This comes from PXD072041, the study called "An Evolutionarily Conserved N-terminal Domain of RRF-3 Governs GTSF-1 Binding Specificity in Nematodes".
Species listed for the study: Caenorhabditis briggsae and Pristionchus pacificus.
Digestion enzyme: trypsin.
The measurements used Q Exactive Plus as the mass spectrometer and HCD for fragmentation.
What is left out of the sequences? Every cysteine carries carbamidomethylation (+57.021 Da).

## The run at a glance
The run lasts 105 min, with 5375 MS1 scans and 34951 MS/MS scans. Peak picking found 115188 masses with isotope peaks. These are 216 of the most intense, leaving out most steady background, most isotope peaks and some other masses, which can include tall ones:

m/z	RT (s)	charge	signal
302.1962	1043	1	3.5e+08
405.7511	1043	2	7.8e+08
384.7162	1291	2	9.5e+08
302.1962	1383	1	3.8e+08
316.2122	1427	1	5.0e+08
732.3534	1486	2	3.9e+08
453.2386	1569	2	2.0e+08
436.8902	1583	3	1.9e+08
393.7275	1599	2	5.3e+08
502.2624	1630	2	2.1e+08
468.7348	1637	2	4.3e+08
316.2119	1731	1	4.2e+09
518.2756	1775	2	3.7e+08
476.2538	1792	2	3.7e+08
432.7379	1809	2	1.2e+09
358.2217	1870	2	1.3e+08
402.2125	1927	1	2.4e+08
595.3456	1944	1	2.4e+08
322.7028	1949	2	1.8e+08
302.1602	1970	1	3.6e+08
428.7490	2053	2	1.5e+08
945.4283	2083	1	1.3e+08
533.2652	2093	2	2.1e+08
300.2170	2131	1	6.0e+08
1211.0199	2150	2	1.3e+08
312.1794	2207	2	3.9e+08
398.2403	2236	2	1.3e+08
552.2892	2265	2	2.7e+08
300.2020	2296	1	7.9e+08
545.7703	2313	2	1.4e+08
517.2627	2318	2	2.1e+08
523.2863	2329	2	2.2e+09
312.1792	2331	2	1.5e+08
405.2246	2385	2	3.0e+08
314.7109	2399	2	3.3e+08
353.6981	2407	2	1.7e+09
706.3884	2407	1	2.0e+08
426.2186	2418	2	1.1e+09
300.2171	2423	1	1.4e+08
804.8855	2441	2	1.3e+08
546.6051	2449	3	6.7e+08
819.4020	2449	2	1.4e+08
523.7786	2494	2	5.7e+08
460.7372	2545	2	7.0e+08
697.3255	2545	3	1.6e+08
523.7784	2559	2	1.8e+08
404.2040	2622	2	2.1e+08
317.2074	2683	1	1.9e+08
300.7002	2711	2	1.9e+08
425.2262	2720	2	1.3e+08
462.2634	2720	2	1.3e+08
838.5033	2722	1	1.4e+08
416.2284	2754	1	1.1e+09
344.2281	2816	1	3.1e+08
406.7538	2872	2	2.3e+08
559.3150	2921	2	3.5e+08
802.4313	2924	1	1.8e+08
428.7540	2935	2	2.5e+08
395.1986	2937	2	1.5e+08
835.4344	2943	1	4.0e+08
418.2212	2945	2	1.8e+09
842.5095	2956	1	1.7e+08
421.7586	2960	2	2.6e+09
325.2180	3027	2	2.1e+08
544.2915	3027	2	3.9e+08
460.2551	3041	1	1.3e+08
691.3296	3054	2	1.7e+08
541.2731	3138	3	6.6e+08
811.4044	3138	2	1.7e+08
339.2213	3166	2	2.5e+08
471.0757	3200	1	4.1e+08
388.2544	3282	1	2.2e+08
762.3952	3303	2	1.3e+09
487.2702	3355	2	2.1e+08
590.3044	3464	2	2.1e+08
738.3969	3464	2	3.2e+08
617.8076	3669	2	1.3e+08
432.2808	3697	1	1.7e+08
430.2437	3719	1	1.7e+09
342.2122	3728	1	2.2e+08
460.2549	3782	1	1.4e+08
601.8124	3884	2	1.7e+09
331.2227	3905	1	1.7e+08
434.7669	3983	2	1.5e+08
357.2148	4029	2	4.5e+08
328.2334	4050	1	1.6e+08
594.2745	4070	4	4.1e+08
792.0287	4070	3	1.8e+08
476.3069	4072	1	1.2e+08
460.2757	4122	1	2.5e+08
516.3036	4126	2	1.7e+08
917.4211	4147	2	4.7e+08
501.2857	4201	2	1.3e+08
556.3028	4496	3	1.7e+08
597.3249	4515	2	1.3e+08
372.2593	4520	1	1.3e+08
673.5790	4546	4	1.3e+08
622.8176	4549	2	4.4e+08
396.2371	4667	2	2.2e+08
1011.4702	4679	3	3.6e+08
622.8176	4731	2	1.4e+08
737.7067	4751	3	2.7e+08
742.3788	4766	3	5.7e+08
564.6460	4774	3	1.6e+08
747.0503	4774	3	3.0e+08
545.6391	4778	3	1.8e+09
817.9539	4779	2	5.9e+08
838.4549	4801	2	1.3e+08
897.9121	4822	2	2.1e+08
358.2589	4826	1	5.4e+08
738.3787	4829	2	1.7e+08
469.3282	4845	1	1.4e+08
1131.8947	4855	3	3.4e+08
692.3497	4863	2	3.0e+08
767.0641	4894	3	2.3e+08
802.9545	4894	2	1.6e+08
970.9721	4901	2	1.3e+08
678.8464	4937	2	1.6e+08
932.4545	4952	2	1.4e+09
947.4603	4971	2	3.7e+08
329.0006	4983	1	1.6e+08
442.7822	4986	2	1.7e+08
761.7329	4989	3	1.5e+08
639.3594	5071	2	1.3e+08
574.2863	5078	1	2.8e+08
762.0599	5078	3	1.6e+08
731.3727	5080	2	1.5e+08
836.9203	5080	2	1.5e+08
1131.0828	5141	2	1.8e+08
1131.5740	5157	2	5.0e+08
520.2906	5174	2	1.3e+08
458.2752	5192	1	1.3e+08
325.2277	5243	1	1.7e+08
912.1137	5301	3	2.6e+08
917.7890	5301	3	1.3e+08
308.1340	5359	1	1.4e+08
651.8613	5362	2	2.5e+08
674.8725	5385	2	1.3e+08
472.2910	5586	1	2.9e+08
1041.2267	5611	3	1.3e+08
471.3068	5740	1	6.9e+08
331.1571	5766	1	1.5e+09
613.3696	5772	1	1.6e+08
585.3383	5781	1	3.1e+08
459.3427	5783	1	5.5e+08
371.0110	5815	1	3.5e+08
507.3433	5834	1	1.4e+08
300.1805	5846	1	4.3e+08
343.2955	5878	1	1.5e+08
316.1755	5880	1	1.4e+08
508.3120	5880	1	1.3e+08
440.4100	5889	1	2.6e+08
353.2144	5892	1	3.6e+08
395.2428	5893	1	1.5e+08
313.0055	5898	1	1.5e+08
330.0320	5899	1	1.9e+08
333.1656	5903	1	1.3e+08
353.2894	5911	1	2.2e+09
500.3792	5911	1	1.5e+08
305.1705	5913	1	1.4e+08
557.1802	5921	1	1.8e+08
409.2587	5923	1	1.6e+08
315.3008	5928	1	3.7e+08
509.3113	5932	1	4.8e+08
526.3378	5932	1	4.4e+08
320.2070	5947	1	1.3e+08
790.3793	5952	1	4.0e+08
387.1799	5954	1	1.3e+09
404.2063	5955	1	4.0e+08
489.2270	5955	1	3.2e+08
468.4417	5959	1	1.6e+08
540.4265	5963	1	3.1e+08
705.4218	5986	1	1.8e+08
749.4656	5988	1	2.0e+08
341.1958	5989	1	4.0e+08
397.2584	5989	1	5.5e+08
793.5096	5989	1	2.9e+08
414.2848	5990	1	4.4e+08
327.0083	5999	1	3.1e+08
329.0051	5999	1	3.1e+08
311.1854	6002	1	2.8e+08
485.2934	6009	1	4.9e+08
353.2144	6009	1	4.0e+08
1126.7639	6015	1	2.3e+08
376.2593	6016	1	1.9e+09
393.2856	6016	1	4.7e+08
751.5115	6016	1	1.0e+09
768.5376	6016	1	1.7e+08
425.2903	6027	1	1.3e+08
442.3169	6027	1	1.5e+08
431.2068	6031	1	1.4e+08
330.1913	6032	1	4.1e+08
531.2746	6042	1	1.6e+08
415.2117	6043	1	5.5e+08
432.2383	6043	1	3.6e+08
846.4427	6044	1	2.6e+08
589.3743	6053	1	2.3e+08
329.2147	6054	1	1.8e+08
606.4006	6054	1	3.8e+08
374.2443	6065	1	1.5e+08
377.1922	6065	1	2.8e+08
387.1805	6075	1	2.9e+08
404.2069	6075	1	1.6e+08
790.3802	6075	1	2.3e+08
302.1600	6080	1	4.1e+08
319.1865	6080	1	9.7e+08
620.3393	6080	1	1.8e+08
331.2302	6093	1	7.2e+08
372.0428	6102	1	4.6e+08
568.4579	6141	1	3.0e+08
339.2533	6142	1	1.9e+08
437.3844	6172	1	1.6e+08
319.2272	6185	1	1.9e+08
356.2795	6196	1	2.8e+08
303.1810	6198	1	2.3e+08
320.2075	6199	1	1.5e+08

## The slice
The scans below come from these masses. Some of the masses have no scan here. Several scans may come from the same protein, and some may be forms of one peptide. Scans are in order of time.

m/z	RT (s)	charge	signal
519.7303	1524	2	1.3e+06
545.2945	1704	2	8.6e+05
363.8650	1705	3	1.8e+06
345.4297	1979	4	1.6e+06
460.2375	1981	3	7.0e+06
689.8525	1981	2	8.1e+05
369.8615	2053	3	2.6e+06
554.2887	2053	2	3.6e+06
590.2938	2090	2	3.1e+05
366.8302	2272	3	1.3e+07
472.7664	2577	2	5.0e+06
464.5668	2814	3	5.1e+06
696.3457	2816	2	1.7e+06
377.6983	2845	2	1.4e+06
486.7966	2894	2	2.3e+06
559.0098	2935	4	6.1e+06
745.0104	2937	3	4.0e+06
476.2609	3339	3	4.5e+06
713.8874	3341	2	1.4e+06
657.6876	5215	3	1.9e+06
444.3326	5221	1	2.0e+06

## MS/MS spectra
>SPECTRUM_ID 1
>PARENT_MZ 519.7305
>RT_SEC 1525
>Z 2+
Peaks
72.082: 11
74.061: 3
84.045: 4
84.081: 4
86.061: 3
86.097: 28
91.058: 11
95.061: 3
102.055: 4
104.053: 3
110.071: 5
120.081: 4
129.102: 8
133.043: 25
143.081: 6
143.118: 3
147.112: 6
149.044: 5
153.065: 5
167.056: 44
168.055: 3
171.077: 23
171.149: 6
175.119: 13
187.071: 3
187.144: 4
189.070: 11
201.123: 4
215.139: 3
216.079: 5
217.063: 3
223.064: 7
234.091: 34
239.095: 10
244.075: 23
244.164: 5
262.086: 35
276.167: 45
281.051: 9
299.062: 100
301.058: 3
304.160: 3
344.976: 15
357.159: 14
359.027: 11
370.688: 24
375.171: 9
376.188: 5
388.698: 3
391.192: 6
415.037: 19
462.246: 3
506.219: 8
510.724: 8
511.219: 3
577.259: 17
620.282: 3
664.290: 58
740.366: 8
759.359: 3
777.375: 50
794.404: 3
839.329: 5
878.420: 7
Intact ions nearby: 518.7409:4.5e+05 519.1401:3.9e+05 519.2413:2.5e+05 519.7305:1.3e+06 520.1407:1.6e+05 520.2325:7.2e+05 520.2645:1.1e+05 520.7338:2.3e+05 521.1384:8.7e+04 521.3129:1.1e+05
Proposed peptide: CTLSADDTR, 0.99
Source protein: Membrane transporter (WBGene00118215, A0A454XMT8, Pristionchus pacificus)
Marked peaks:
m/z 74.061: imm(T)
m/z 86.097: imm(L/I)
m/z 133.043: a1
m/z 175.119: y1
m/z 187.071: int AD
m/z 187.144: int TL-CO
m/z 201.123: int LS
m/z 215.139: int TL
m/z 234.091: a2
m/z 244.075: b2-H2O
m/z 262.086: b2
m/z 276.167: y2
m/z 357.159: b3-H2O
m/z 375.171: b3
m/z 391.192: y3
m/z 506.219: y4
m/z 510.724: parent-H2O^2+
m/z 511.219: parent-NH3^2+
m/z 577.259: y5
m/z 664.290: y6
m/z 759.359: y7-H2O
m/z 777.375: y7
m/z 878.420: y8

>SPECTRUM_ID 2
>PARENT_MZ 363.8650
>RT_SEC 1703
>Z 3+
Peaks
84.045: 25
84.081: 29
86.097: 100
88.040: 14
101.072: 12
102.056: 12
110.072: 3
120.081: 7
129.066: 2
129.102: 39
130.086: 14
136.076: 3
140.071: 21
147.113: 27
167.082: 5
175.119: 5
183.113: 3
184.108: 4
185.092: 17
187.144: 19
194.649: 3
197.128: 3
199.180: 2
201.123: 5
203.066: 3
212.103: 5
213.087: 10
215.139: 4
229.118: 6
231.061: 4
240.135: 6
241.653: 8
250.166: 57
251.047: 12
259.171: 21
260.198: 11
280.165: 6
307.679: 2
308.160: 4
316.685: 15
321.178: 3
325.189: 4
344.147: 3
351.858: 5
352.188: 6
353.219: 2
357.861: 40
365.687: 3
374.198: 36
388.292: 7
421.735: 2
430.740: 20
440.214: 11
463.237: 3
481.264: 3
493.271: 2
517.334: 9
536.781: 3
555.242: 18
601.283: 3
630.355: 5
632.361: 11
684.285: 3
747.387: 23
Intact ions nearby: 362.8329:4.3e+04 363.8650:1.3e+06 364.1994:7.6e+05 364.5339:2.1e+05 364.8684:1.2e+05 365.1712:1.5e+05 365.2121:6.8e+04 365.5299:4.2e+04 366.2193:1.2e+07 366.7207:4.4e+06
Proposed peptide: QTLDDEKLK, 0.99
Source protein: Uncharacterized protein (WBGene00304912, A0A8R1Z8F5, Pristionchus pacificus)
Marked peaks:
m/z 84.045: imm(E-H2O)
m/z 84.081: imm(K-NH3)
m/z 86.097: imm(L/I)
m/z 88.040: imm(D)
m/z 101.072: a1
m/z 102.056: imm(E)
m/z 129.102: y1-H2O
m/z 130.086: y1-NH3
m/z 147.113: y1
m/z 187.144: int TL-CO
m/z 194.649: y3^2+
m/z 197.128: int TL-H2O
m/z 201.123: int LD-CO
m/z 203.066: int DD-CO
m/z 212.103: b2-H2O
m/z 213.087: b2-NH3
m/z 215.139: int TL
m/z 229.118: int LD
m/z 231.061: int DD
m/z 250.166: y4-H2O^2+
m/z 259.171: y4^2+
m/z 260.198: y2
m/z 307.679: y5-H2O^2+
m/z 316.685: y5^2+
m/z 321.178: y8^3+
m/z 325.189: b3-H2O
m/z 344.147: int LDD
m/z 357.861: parent-H2O^3+
m/z 365.687: y6-NH3^2+
m/z 374.198: y6^2+
m/z 388.292: y3
m/z 421.735: y7-H2O^2+
m/z 430.740: y7^2+
m/z 440.214: b4-H2O
m/z 463.237: b8-H2O^2+
m/z 481.264: y8^2+
m/z 517.334: y4
m/z 555.242: b5-H2O
m/z 632.361: y5
m/z 684.285: b6-H2O
m/z 747.387: y6

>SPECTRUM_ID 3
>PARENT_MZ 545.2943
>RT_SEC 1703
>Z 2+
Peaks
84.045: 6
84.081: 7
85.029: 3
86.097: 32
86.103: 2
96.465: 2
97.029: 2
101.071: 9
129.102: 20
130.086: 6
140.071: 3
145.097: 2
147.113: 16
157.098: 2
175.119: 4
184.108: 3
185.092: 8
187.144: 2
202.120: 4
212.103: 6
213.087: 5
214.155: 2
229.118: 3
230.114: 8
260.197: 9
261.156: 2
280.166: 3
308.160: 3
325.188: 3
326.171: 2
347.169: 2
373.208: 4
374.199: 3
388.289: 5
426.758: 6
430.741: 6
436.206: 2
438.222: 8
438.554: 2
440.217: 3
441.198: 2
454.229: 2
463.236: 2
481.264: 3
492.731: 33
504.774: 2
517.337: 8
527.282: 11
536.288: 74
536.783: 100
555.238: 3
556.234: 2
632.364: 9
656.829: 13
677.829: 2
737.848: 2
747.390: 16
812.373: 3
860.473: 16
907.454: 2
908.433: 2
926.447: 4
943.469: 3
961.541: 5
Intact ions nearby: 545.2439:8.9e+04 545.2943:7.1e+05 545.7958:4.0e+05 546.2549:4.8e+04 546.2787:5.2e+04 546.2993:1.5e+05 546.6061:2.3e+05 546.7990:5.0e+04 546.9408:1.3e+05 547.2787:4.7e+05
The same neutral mass as scan 2, in a different charge state and at about the same time. Recurring here: that scan's y2, y3, y4, y5, y6, y6^2+, y7^2+ and y8^2+.
Proposed peptide: QTLDDEKLK, 0.99
Source protein: Uncharacterized protein (WBGene00304912, A0A8R1Z8F5, Pristionchus pacificus)
Marked peaks:
m/z 84.045: imm(E-H2O)
m/z 84.081: imm(K-NH3)
m/z 86.097: imm(L/I)
m/z 101.071: a1
m/z 129.102: y1-H2O
m/z 130.086: y1-NH3
m/z 147.113: y1
m/z 202.120: a2
m/z 212.103: b2-H2O
m/z 213.087: b2-NH3
m/z 229.118: int LD
m/z 230.114: b2
m/z 260.197: y2
m/z 325.188: b3-H2O
m/z 326.171: b3-NH3
m/z 374.199: y6^2+
m/z 388.289: y3
m/z 430.741: y7^2+
m/z 440.217: b4-H2O
m/z 441.198: b4-NH3
m/z 463.236: b8-H2O^2+
m/z 481.264: y8^2+
m/z 517.337: y4
m/z 536.288: parent-H2O^2+
m/z 536.783: parent-NH3^2+
m/z 555.238: b5-H2O
m/z 632.364: y5
m/z 747.390: y6
m/z 812.373: b7-H2O
m/z 860.473: y7
m/z 926.447: b8-NH3
m/z 943.469: b8

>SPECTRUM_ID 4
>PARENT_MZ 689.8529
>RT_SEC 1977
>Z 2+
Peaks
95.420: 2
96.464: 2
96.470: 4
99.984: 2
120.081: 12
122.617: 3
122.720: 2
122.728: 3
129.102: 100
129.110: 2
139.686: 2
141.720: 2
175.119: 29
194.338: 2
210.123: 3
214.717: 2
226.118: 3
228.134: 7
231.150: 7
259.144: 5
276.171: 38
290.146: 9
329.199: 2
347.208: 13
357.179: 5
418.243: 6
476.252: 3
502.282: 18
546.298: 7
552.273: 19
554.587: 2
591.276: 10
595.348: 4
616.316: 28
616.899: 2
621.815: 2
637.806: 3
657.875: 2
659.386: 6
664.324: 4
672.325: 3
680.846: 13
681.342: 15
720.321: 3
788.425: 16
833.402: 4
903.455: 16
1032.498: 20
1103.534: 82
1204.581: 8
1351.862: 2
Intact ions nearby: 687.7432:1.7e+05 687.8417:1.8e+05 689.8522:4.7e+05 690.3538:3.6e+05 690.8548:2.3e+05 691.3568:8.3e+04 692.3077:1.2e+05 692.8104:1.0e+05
Proposed peptide: FKAEDELQKDR, 0.99
Source protein: Uncharacterized protein (WBGene00304912, A0A8R1Z8F5, Pristionchus pacificus)
Marked peaks:
m/z 120.081: imm(F)
m/z 175.119: y1
m/z 259.144: b2-NH3
m/z 276.171: b2
m/z 290.146: y2
m/z 329.199: b3-H2O
m/z 347.208: b3
m/z 418.243: y3
m/z 476.252: b4
m/z 546.298: y4
m/z 552.273: y9^2+
m/z 591.276: b5
m/z 616.316: y10^2+
m/z 659.386: y5
m/z 680.846: parent-H2O^2+
m/z 681.342: parent-NH3^2+
m/z 720.321: b6
m/z 788.425: y6
m/z 833.402: b7
m/z 903.455: y7
m/z 1032.498: y8
m/z 1103.534: y9
m/z 1204.581: b10

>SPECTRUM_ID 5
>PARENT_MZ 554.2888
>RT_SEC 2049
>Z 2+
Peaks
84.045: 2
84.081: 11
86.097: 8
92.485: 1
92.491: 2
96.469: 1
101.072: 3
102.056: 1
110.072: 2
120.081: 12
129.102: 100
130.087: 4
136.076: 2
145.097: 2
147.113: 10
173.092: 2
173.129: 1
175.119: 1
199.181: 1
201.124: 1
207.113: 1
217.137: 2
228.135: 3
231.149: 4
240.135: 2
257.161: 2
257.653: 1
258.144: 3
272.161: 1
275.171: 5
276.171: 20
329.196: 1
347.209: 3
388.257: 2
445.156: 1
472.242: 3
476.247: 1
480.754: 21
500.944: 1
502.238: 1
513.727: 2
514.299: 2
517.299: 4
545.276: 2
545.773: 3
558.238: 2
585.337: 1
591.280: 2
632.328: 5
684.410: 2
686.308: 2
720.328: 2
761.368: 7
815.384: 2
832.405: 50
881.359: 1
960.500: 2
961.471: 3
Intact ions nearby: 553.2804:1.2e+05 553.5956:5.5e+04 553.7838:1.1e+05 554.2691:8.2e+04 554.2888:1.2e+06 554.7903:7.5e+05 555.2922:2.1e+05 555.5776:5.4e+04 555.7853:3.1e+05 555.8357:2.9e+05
Compared with scan 4, the neutral mass is about 271.13 Da lighter. Recurring here: scan 4's b2, b3, b4, b5 and b6. Shifted by that mass: that scan's y3 to 147.113 (y1 here), y4 to 275.171 (y2 here), y5 to 388.257 (y3 here), y6 to 517.299 (y4 here), y7 to 632.328 (y5 here).
Proposed peptide: FKAEDELQK, 0.99
Source protein: Uncharacterized protein (WBGene00304912, A0A8R1Z8F5, Pristionchus pacificus)
Marked peaks:
m/z 84.045: imm(E-H2O)
m/z 84.081: imm(K-NH3)
m/z 86.097: imm(L/I)
m/z 101.072: imm(Q)
m/z 102.056: imm(E)
m/z 120.081: imm(F)
m/z 129.102: y1-H2O
m/z 130.087: y1-NH3
m/z 147.113: y1
m/z 257.161: y2-H2O
m/z 258.144: y2-NH3
m/z 275.171: y2
m/z 276.171: b2
m/z 329.196: b3-H2O
m/z 347.209: b3
m/z 388.257: y3
m/z 445.156: int AEDE
m/z 472.242: y8-NH3^2+
m/z 476.247: b4
m/z 480.754: y8^2+
m/z 517.299: y4
m/z 545.773: parent-NH3^2+
m/z 591.280: b5
m/z 632.328: y5
m/z 720.328: b6
m/z 761.368: y6
m/z 832.405: y7
m/z 960.500: y8
m/z 961.471: b8

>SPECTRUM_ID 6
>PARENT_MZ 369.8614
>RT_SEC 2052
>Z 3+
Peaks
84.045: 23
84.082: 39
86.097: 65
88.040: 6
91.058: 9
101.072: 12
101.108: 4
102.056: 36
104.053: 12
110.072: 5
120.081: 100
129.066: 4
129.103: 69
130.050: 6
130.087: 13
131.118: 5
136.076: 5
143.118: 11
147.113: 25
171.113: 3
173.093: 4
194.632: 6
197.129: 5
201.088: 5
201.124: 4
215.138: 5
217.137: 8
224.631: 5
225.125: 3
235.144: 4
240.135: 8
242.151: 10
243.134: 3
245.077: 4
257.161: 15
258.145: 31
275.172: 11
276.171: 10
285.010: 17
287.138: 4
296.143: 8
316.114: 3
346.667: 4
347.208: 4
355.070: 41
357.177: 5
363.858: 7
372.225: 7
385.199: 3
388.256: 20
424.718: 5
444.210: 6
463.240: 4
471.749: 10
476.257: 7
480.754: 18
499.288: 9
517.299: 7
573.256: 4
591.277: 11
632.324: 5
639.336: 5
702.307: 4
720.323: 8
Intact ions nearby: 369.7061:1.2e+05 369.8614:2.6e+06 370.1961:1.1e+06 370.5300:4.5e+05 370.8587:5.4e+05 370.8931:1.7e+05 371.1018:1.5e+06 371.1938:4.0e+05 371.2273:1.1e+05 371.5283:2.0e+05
Same neutral mass as scan 5, at another charge and at about the same time. Recurring here: that scan's b5, b6, y1, y2, y3, y4, y5 and y8^2+.
Proposed peptide: FKAEDELQK, 0.99
Source protein: Uncharacterized protein (WBGene00304912, A0A8R1Z8F5, Pristionchus pacificus)
Marked peaks:
m/z 84.045: imm(E-H2O)
m/z 84.082: imm(K-NH3)
m/z 86.097: imm(L/I)
m/z 88.040: imm(D)
m/z 101.072: imm(Q)
m/z 101.108: imm(K)
m/z 102.056: imm(E)
m/z 120.081: imm(F)
m/z 129.103: y1-H2O
m/z 130.087: y1-NH3
m/z 147.113: y1
m/z 173.093: int AE-CO
m/z 194.632: y3^2+
m/z 201.088: int AE
m/z 215.138: int EL-CO
m/z 225.125: int EL-H2O
m/z 242.151: int LQ
m/z 243.134: int EL
m/z 245.077: int ED
m/z 257.161: y2-H2O
m/z 258.145: y2-NH3
m/z 275.172: y2
m/z 276.171: b2
m/z 287.138: b5-H2O^2+
m/z 296.143: b5^2+
m/z 316.114: int AED
m/z 347.208: b3
m/z 363.858: parent-H2O^3+
m/z 388.256: y3
m/z 444.210: int KAED
m/z 471.749: y8-H2O^2+
m/z 480.754: y8^2+
m/z 499.288: y4-H2O
m/z 517.299: y4
m/z 591.277: b5
m/z 632.324: y5
m/z 702.307: b6-H2O
m/z 720.323: b6

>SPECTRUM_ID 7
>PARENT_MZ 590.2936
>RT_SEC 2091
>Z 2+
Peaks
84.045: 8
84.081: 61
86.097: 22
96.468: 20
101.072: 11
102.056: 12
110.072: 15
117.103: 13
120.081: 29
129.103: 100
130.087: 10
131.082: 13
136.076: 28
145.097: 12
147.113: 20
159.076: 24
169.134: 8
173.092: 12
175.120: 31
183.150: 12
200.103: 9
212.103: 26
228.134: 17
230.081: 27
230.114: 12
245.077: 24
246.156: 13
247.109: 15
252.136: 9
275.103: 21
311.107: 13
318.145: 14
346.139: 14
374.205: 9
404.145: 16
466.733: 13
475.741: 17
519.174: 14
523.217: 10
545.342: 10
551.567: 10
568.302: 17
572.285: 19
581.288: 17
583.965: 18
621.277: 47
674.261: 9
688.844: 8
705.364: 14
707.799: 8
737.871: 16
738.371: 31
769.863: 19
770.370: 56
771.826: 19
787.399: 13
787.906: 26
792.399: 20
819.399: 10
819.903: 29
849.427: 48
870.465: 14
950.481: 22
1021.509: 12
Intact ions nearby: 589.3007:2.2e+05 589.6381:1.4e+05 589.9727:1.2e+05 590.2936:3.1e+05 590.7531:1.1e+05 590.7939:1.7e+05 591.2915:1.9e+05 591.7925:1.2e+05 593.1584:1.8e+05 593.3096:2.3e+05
Proposed peptide: ASATGSCSLVAR, 0.99
Source protein: Membrane transporter (WBGene00118091, A0A2A6CHB7, Pristionchus pacificus)
Marked peaks:
m/z 86.097: imm(L/I)
m/z 131.082: a2
m/z 159.076: b2
m/z 175.120: y1
m/z 212.103: b3-H2O
m/z 230.114: b3
m/z 246.156: y2
m/z 466.733: y9-H2O^2+
m/z 475.741: y9^2+
m/z 545.342: y5
m/z 581.288: parent-H2O^2+
m/z 705.364: y6
m/z 792.399: y7
m/z 849.427: y8
m/z 950.481: y9
m/z 1021.509: y10

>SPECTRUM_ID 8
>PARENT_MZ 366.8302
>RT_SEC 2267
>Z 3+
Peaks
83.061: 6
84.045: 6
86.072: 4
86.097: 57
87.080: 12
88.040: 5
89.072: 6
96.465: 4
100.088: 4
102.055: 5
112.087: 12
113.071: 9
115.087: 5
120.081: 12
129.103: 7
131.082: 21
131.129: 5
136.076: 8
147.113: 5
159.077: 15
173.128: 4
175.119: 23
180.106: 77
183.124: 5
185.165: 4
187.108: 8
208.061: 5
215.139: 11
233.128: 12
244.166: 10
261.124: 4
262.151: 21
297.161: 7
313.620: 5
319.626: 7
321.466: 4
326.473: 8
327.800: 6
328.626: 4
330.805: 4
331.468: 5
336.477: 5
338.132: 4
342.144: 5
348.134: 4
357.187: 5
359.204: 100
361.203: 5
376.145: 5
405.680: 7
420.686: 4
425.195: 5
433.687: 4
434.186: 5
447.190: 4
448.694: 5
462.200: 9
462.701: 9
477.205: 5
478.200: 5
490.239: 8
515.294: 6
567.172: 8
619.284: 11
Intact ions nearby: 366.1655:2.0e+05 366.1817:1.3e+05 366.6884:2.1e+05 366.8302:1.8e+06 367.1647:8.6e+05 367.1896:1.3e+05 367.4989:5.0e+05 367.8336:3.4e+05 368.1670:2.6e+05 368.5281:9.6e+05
Proposed peptide: no confident match

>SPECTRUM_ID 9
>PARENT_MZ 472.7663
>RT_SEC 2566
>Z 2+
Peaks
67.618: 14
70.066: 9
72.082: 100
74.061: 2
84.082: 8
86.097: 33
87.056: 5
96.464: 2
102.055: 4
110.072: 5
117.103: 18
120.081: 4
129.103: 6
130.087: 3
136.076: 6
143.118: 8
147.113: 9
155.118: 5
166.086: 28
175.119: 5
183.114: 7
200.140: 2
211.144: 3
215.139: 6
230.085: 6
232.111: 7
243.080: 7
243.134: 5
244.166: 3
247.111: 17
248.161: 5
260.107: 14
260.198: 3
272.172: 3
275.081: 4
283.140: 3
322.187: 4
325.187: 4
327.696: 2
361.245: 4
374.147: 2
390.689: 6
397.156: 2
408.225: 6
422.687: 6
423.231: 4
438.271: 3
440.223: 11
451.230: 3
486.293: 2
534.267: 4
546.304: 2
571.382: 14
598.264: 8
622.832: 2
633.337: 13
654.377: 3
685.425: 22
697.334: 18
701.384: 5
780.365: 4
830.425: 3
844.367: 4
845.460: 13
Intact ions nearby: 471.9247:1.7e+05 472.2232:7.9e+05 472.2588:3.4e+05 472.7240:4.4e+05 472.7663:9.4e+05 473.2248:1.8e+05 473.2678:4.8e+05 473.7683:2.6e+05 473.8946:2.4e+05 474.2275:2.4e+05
Proposed peptide: VCNPIITK, 0.99
Source protein: Uncharacterized protein (WBGene00304912, A0A8R1Z8F5, Pristionchus pacificus)
Marked peaks:
m/z 70.066: imm(P)
m/z 72.082: imm(V)
m/z 74.061: imm(T)
m/z 84.082: imm(K-NH3)
m/z 86.097: imm(L/I)
m/z 87.056: imm(N)
m/z 129.103: y1-H2O
m/z 130.087: y1-NH3
m/z 147.113: y1
m/z 211.144: int PI
m/z 215.139: int IT
m/z 232.111: a2
m/z 248.161: y2
m/z 260.107: b2
m/z 275.081: int CN
m/z 325.187: int NPI
m/z 361.245: y3
m/z 374.147: b3
m/z 423.231: y7^2+
m/z 438.271: int NPII
m/z 571.382: y5
m/z 685.425: y6
m/z 845.460: y7
Apparently also in the isolation window: VM[Oxidation]VM[Oxidation]EFR/2 at m/z 472.22, with y1 175.119, b2 247.111, y2 322.187, y3 451.230, y4 598.264, y5 697.334, y6 844.367

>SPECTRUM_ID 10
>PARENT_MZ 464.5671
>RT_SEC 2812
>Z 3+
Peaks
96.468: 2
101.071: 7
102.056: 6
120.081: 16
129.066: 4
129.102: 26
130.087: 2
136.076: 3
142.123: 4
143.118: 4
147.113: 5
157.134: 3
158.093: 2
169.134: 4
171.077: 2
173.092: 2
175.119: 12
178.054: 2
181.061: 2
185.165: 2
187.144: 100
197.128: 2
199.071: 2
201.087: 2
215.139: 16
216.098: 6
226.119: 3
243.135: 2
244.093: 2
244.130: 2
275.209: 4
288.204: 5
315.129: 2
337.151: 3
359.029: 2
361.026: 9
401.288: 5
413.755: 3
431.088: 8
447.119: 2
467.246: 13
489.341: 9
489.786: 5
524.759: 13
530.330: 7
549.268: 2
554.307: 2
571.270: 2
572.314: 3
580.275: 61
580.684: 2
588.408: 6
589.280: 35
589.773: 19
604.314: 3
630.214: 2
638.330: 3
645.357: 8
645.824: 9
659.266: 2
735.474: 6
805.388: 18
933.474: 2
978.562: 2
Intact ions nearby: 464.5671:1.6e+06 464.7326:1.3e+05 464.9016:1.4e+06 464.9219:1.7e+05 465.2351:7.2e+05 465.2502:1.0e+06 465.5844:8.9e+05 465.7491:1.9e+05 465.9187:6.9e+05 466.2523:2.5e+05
Proposed peptide: TIEDKCDEILR, 0.99
Source protein: Uncharacterized protein (WBGene00304912, A0A8R1Z8F5, Pristionchus pacificus)
Marked peaks:
m/z 102.056: imm(E)
m/z 158.093: y1-NH3
m/z 175.119: y1
m/z 187.144: a2
m/z 197.128: b2-H2O
m/z 215.139: b2
m/z 243.135: int IE
m/z 244.130: int DK
m/z 288.204: y2
m/z 401.288: y3
m/z 467.246: y7^2+
m/z 524.759: y8^2+
m/z 530.330: y4
m/z 580.275: y9-H2O^2+
m/z 589.280: y9^2+
m/z 645.357: y5
m/z 645.824: y10^2+
m/z 805.388: y6
Apparently also in the isolation window: TNAENEFVTIKK/3 at m/z 465.25, with y1 147.113, b2 216.098, y2 275.209, y4 489.341, y5 588.408, b6 659.266, y6 735.474, y8 978.562

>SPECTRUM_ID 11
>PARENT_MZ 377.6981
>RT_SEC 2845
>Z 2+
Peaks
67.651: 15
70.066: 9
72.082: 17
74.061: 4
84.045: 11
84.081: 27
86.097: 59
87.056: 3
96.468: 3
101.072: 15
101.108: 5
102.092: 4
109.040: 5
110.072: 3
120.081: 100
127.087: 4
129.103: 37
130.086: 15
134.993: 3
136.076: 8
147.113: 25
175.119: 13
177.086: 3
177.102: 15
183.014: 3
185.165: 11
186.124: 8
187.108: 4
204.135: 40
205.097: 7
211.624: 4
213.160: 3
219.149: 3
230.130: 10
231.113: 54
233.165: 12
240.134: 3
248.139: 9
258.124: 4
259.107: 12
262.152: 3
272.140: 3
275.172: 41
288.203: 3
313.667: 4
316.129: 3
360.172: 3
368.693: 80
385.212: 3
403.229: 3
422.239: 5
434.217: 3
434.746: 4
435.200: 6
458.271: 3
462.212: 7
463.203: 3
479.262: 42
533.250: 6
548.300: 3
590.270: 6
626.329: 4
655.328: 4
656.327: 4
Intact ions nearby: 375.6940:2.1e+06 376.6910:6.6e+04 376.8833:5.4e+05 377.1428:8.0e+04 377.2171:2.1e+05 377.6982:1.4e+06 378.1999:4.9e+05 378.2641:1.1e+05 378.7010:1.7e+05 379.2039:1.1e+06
Proposed peptide: QFGFAGK, 0.98
Source protein: glutathione transferase (WBGene00095226, A0A2A6CUK4, Pristionchus pacificus)
Marked peaks:
m/z 84.045: imm(Q-NH3)
m/z 84.081: imm(K-NH3)
m/z 101.072: a1
m/z 101.108: imm(K)
m/z 120.081: imm(F)
m/z 129.103: y1-H2O
m/z 130.086: y1-NH3
m/z 147.113: y1
m/z 177.102: int FG-CO
m/z 186.124: y2-H2O
m/z 187.108: y2-NH3
m/z 204.135: y2
m/z 205.097: int FG
m/z 211.624: y4^2+
m/z 240.134: y5^2+
m/z 248.139: a2
m/z 258.124: b2-H2O
m/z 259.107: b2-NH3
m/z 275.172: y3
m/z 313.667: y6^2+
m/z 316.129: b3-NH3
m/z 368.693: parent-H2O^2+
m/z 422.239: y4
m/z 462.212: b4-H2O
m/z 463.203: b4-NH3
m/z 479.262: y5
m/z 533.250: b5-H2O
m/z 590.270: b6-H2O
m/z 626.329: y6

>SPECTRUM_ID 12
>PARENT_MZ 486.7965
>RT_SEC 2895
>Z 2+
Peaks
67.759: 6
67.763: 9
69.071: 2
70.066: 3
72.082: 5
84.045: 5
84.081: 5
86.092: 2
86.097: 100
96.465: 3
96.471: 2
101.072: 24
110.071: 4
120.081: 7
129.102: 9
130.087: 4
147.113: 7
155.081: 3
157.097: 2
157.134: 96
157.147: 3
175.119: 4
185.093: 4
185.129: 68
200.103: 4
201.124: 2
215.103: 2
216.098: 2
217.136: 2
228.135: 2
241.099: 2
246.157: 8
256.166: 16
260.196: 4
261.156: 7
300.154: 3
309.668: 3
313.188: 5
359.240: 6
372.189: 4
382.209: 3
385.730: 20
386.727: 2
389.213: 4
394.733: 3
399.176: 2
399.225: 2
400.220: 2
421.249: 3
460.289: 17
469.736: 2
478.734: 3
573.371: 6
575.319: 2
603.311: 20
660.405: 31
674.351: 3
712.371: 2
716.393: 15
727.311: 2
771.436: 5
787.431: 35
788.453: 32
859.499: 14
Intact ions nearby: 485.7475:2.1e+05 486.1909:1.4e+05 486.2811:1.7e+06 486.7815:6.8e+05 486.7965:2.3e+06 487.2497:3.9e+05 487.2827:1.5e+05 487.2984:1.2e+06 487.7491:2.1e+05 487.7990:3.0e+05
Proposed peptide: IAQSITIAR, 0.95
Source protein: glutathione transferase (WBGene00095226, A0A2A6CUK4, Pristionchus pacificus)
Marked peaks:
m/z 84.045: imm(Q-NH3)
m/z 86.097: imm(L/I)
m/z 101.072: imm(Q)
m/z 157.134: a2
m/z 175.119: y1
m/z 185.129: b2
m/z 200.103: int AQ
m/z 201.124: int SI
m/z 216.098: int QS
m/z 246.157: y2
m/z 313.188: b3
m/z 359.240: y3
m/z 382.209: b4-H2O
m/z 385.730: y7-H2O^2+
m/z 394.733: y7^2+
m/z 400.220: b4
m/z 421.249: y8-H2O^2+
m/z 460.289: y4
m/z 573.371: y5
m/z 660.405: y6
m/z 771.436: y7-NH3
m/z 859.499: y8

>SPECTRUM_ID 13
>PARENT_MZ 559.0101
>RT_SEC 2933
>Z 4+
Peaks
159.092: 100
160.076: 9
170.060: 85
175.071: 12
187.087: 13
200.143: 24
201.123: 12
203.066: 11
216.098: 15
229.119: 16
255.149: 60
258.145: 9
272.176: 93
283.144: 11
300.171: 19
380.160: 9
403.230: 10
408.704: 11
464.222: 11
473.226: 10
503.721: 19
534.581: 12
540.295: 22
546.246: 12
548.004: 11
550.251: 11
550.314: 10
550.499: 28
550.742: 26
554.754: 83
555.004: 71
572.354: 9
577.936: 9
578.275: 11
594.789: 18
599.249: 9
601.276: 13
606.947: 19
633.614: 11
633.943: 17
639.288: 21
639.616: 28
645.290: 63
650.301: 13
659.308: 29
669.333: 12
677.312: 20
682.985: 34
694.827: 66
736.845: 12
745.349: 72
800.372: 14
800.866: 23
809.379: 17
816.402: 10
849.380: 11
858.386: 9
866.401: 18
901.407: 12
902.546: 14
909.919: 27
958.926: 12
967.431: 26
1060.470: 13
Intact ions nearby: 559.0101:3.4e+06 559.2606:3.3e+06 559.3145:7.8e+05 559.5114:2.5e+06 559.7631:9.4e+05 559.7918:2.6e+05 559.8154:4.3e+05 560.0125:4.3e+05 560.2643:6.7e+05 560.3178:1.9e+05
Proposed peptide: WLDSNQTAEKDEFEHQQK, 0.99
Source protein: Uncharacterized protein (WBGene00304912, A0A8R1Z8F5, Pristionchus pacificus)
Marked peaks:
m/z 159.092: imm(W)
m/z 175.071: int DS-CO
m/z 201.123: int LD-CO
m/z 203.066: int DS
m/z 229.119: int LD
m/z 258.145: y2-NH3
m/z 272.176: a2
m/z 300.171: b2
m/z 403.230: y3
m/z 408.704: y6^2+
m/z 464.222: y7-H2O^2+
m/z 473.226: y7^2+
m/z 540.295: y4
m/z 554.754: parent-NH3^4+
m/z 555.004: parent-NH3^4+ isotope
m/z 577.936: y14^3+
m/z 578.275: b10-H2O^2+
m/z 594.789: y9^2+
m/z 599.249: b5-NH3
m/z 606.947: y15^3+
m/z 645.290: y16^3+
m/z 650.301: y10-H2O^2+
m/z 659.308: y10^2+
m/z 669.333: y5
m/z 682.985: y17^3+
m/z 694.827: y11^2+
m/z 745.349: y12^2+
m/z 800.372: y13-H2O^2+
m/z 800.866: y13-NH3^2+
m/z 809.379: y13^2+
m/z 816.402: y6
m/z 866.401: y14^2+
m/z 901.407: y15-NH3^2+
m/z 909.919: y15^2+
m/z 958.926: y16-NH3^2+
m/z 967.431: y16^2+
m/z 1060.470: y8

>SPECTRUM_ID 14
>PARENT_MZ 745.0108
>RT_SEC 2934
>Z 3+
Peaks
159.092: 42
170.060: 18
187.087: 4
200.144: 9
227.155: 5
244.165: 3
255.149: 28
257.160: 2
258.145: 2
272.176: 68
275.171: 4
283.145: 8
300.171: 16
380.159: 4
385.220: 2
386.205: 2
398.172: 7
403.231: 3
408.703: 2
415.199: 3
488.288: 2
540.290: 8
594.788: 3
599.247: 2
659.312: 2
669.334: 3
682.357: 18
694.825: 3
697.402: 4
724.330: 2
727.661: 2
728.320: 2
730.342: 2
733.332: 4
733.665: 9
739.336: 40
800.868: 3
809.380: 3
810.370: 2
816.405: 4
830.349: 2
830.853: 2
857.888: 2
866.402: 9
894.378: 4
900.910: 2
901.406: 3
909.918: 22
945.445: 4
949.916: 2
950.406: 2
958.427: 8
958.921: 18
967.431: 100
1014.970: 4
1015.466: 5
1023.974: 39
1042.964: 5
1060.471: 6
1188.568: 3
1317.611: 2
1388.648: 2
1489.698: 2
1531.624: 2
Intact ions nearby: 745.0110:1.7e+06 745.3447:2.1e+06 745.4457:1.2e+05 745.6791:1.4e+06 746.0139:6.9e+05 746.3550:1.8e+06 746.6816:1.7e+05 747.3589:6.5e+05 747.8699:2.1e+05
The same neutral mass as scan 13, in a different charge state and at about the same time. Recurring here: that scan's y8, y9^2+, y10^2+, y11^2+, y13^2+, y14^2+, y15^2+ and y16^2+.
Proposed peptide: WLDSNQTAEKDEFEHQQK, 0.99
Source protein: Uncharacterized protein (WBGene00304912, A0A8R1Z8F5, Pristionchus pacificus)
Marked peaks:
m/z 159.092: imm(W)
m/z 257.160: y2-H2O
m/z 258.145: y2-NH3
m/z 272.176: a2
m/z 275.171: y2
m/z 300.171: b2
m/z 385.220: y3-H2O
m/z 386.205: y3-NH3
m/z 403.231: y3
m/z 408.703: y6^2+
m/z 415.199: b3
m/z 540.290: y4
m/z 594.788: y9^2+
m/z 599.247: b5-NH3
m/z 659.312: y10^2+
m/z 669.334: y5
m/z 694.825: y11^2+
m/z 739.336: parent-NH3^3+
m/z 800.868: y13-NH3^2+
m/z 809.380: y13^2+
m/z 816.405: y6
m/z 857.888: y14-NH3^2+
m/z 866.402: y14^2+
m/z 900.910: y15-H2O^2+
m/z 901.406: y15-NH3^2+
m/z 909.918: y15^2+
m/z 945.445: y7
m/z 958.427: y16-H2O^2+
m/z 958.921: y16-NH3^2+
m/z 967.431: y16^2+
m/z 1014.970: y17-H2O^2+
m/z 1015.466: y17-NH3^2+
m/z 1023.974: y17^2+
m/z 1060.471: y8
m/z 1188.568: y9
m/z 1317.611: y10
m/z 1388.648: y11
m/z 1489.698: y12

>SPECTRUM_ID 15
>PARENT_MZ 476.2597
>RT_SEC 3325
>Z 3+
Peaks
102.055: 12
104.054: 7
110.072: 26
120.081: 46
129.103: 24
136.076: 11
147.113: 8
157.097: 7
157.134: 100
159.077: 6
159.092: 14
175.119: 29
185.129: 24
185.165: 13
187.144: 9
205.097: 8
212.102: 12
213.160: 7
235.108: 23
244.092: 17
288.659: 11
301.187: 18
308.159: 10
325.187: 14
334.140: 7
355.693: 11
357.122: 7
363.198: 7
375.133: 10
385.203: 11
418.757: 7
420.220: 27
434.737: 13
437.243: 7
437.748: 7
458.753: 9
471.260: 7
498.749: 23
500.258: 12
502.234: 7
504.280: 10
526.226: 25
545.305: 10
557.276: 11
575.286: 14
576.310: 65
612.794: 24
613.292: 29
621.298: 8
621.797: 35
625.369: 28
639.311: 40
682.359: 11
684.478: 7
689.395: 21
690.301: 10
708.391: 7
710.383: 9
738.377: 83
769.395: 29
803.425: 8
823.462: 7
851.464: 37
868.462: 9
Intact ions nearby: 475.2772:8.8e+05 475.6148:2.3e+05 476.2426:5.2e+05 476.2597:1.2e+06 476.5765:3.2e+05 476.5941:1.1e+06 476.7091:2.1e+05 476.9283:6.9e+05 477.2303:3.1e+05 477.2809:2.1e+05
Proposed peptide: SSVHDIVLVGGSTR, 0.99
Source protein: Uncharacterized protein (WBGene00304912, A0A8R1Z8F5, Pristionchus pacificus)
Marked peaks:
m/z 110.072: imm(H)
m/z 175.119: y1
m/z 288.659: y6^2+
m/z 363.198: y3
m/z 420.220: y4
m/z 504.280: b10^2+
m/z 526.226: b5
m/z 576.310: y6
m/z 621.298: b6-H2O
m/z 639.311: b6
m/z 689.395: y7
m/z 710.383: a7
m/z 738.377: b7
m/z 851.464: b8

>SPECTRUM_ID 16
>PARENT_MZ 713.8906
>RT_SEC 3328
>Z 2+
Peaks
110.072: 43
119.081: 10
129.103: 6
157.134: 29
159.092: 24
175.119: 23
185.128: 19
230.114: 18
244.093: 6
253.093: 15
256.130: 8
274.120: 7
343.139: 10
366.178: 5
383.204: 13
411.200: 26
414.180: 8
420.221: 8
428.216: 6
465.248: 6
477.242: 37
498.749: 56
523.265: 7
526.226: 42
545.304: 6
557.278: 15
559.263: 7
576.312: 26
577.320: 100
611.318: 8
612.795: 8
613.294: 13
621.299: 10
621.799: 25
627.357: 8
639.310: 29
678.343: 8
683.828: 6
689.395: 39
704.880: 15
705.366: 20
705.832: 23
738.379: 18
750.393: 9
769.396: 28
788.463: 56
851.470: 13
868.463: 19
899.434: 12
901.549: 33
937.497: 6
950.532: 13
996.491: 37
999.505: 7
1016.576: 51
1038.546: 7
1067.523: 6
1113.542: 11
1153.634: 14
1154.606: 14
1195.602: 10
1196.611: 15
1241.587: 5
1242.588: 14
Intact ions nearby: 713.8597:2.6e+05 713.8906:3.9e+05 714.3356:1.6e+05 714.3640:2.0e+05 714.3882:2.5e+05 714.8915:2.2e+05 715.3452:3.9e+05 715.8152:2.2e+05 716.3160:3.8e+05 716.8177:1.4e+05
Same neutral mass as scan 15, in a different charge state and at about the same time. Shared peaks include that scan's b5, b6, b7, b8, y1, y4, y6 and y7.
Proposed peptide: SSVHDIVLVGGSTR, 0.99
Source protein: Uncharacterized protein (WBGene00304912, A0A8R1Z8F5, Pristionchus pacificus)
Marked peaks:
m/z 110.072: imm(H)
m/z 175.119: y1
m/z 253.093: int HD
m/z 256.130: b3-H2O
m/z 366.178: int HDI
m/z 383.204: a4
m/z 411.200: b4
m/z 420.221: y4
m/z 465.248: int VHDI
m/z 477.242: y5
m/z 526.226: b5
m/z 576.312: y6
m/z 577.320: y11^2+
m/z 611.318: a6
m/z 621.299: b6-H2O
m/z 639.310: b6
m/z 689.395: y7
m/z 704.880: parent-H2O^2+
m/z 738.379: b7
m/z 788.463: y8
m/z 851.470: b8
m/z 901.549: y9
m/z 950.532: b9
m/z 1016.576: y10
m/z 1153.634: y11

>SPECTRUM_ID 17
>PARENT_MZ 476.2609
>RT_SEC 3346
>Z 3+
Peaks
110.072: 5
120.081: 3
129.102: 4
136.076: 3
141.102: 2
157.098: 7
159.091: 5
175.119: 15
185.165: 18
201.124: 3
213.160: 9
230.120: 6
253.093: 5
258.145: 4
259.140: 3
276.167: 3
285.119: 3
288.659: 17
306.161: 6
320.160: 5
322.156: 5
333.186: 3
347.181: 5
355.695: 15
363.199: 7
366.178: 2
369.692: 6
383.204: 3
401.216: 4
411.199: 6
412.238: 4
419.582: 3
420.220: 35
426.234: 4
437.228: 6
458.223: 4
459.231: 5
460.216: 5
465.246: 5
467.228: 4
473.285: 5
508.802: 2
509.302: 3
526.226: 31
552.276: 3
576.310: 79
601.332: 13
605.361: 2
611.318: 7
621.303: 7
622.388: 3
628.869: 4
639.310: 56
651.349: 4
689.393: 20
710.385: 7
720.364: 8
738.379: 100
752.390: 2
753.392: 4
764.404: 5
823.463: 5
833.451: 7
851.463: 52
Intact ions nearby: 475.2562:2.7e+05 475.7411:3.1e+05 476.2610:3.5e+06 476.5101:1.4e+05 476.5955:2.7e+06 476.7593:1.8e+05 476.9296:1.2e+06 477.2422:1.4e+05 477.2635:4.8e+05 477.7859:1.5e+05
Same precursor as scan 15 and at about the same time. Recurring here: that scan's b7, b8, y1, y3, y4, y6, y6^2+ and y7.
Proposed peptide: SSVHDIVLVGGSTR, 0.99
Source protein: Uncharacterized protein (WBGene00304912, A0A8R1Z8F5, Pristionchus pacificus)
Marked peaks:
m/z 110.072: imm(H)
m/z 129.102: int VG-CO
m/z 157.098: int VG
m/z 175.119: y1
m/z 185.165: int IV-CO
m/z 213.160: int IV
m/z 230.120: y5-H2O^2+
m/z 253.093: int HD
m/z 259.140: y2-NH3
m/z 276.167: y2
m/z 288.659: y6^2+
m/z 320.160: b6^2+
m/z 363.199: y3
m/z 366.178: int HDI
m/z 369.692: b7^2+
m/z 383.204: a4
m/z 411.199: b4
m/z 420.220: y4
m/z 426.234: b8^2+
m/z 459.231: y5-H2O
m/z 460.216: y5-NH3
m/z 465.246: int VHDI
m/z 526.226: b5
m/z 576.310: y6
m/z 611.318: a6
m/z 621.303: b6-H2O
m/z 639.310: b6
m/z 689.393: y7
m/z 710.385: a7
m/z 720.364: b7-H2O
m/z 738.379: b7
m/z 823.463: a8
m/z 833.451: b8-H2O
m/z 851.463: b8

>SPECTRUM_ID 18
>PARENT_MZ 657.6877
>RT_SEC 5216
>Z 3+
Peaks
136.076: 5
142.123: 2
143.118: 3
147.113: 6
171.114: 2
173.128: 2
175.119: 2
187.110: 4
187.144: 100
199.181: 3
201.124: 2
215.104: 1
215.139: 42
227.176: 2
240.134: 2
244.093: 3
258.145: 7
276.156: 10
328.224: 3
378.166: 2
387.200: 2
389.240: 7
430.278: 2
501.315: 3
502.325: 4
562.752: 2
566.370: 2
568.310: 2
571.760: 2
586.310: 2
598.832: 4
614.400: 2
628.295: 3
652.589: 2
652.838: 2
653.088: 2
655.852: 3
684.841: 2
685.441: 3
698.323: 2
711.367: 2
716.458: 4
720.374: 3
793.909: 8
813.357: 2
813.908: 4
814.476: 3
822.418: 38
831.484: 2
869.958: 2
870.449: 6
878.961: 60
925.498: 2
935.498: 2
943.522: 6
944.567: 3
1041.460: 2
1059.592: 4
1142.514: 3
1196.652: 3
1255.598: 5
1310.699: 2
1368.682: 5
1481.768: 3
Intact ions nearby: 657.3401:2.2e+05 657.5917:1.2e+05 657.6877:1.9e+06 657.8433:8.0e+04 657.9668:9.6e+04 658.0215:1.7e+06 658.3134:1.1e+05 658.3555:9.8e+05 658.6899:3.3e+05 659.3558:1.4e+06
Proposed peptide: TLLGFENHDLDTLLIEK, 0.99
Source protein: glutathione transferase (WBGene00095226, A0A2A6CUK4, Pristionchus pacificus)
Marked peaks:
m/z 143.118: int LG-CO
m/z 147.113: y1
m/z 171.114: int LG
m/z 187.144: a2
m/z 199.181: int LL-CO
m/z 215.139: b2
m/z 227.176: int LL
m/z 244.093: int EN
m/z 258.145: y2-H2O
m/z 276.156: y2
m/z 328.224: b3
m/z 389.240: y3
m/z 502.325: y4
m/z 586.310: y15^3+
m/z 598.832: y10^2+
m/z 655.852: y11^2+
m/z 711.367: y12-H2O^2+
m/z 716.458: y6
m/z 720.374: y12^2+
m/z 793.909: y13^2+
m/z 813.908: y14-NH3^2+
m/z 822.418: y14^2+
m/z 831.484: y7
m/z 869.958: y15-H2O^2+
m/z 870.449: y15-NH3^2+
m/z 878.961: y15^2+
m/z 935.498: y16^2+
m/z 944.567: y8
m/z 1059.592: y9
m/z 1196.652: y10
m/z 1255.598: b11
m/z 1310.699: y11

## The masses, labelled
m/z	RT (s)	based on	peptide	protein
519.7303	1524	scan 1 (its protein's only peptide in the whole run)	CTLSADDTR	Membrane transporter (A0A454XMT8) (rests on one peptide)
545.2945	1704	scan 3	QTLDDEKLK	Uncharacterized protein (A0A8R1Z8F5)
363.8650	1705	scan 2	QTLDDEKLK	Uncharacterized protein (A0A8R1Z8F5)
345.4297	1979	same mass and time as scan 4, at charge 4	FKAEDELQKDR	Uncharacterized protein (A0A8R1Z8F5)
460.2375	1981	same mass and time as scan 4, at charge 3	FKAEDELQKDR	Uncharacterized protein (A0A8R1Z8F5)
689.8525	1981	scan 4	FKAEDELQKDR	Uncharacterized protein (A0A8R1Z8F5)
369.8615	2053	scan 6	FKAEDELQK	Uncharacterized protein (A0A8R1Z8F5)
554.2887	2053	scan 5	FKAEDELQK	Uncharacterized protein (A0A8R1Z8F5)
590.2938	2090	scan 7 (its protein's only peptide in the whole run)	ASATGSCSLVAR	Membrane transporter (A0A2A6CHB7) (rests on one peptide)
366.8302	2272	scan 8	no label	-
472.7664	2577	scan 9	VCNPIITK	Uncharacterized protein (A0A8R1Z8F5)
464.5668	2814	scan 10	TIEDKCDEILR	Uncharacterized protein (A0A8R1Z8F5)
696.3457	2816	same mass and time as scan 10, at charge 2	TIEDKCDEILR	Uncharacterized protein (A0A8R1Z8F5)
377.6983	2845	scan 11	QFGFAGK	glutathione transferase (A0A2A6CUK4)
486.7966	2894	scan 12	IAQSITIAR	glutathione transferase (A0A2A6CUK4)
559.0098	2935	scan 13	WLDSNQTAEKDEFEHQQK	Uncharacterized protein (A0A8R1Z8F5)
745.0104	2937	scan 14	WLDSNQTAEKDEFEHQQK	Uncharacterized protein (A0A8R1Z8F5)
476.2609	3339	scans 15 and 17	SSVHDIVLVGGSTR	Uncharacterized protein (A0A8R1Z8F5)
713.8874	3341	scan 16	SSVHDIVLVGGSTR	Uncharacterized protein (A0A8R1Z8F5)
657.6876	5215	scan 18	TLLGFENHDLDTLLIEK	glutathione transferase (A0A2A6CUK4)
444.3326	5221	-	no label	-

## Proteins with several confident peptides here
- Scans 2, 3, 4, 5, 6, 9, 10, 13, 14, 15, 16 and 17: 7 peptides of Uncharacterized protein (WBGene00304912, A0A8R1Z8F5, Pristionchus pacificus). These scans cover residues 330-343, 526-536, 552-560, 570-598 and 603-610 of its 638 residues.
- Scans 11, 12 and 18: 3 peptides of glutathione transferase (WBGene00095226, A0A2A6CUK4, Pristionchus pacificus). These scans cover residues 66-74, 79-85 and 113-129 of its 211 residues.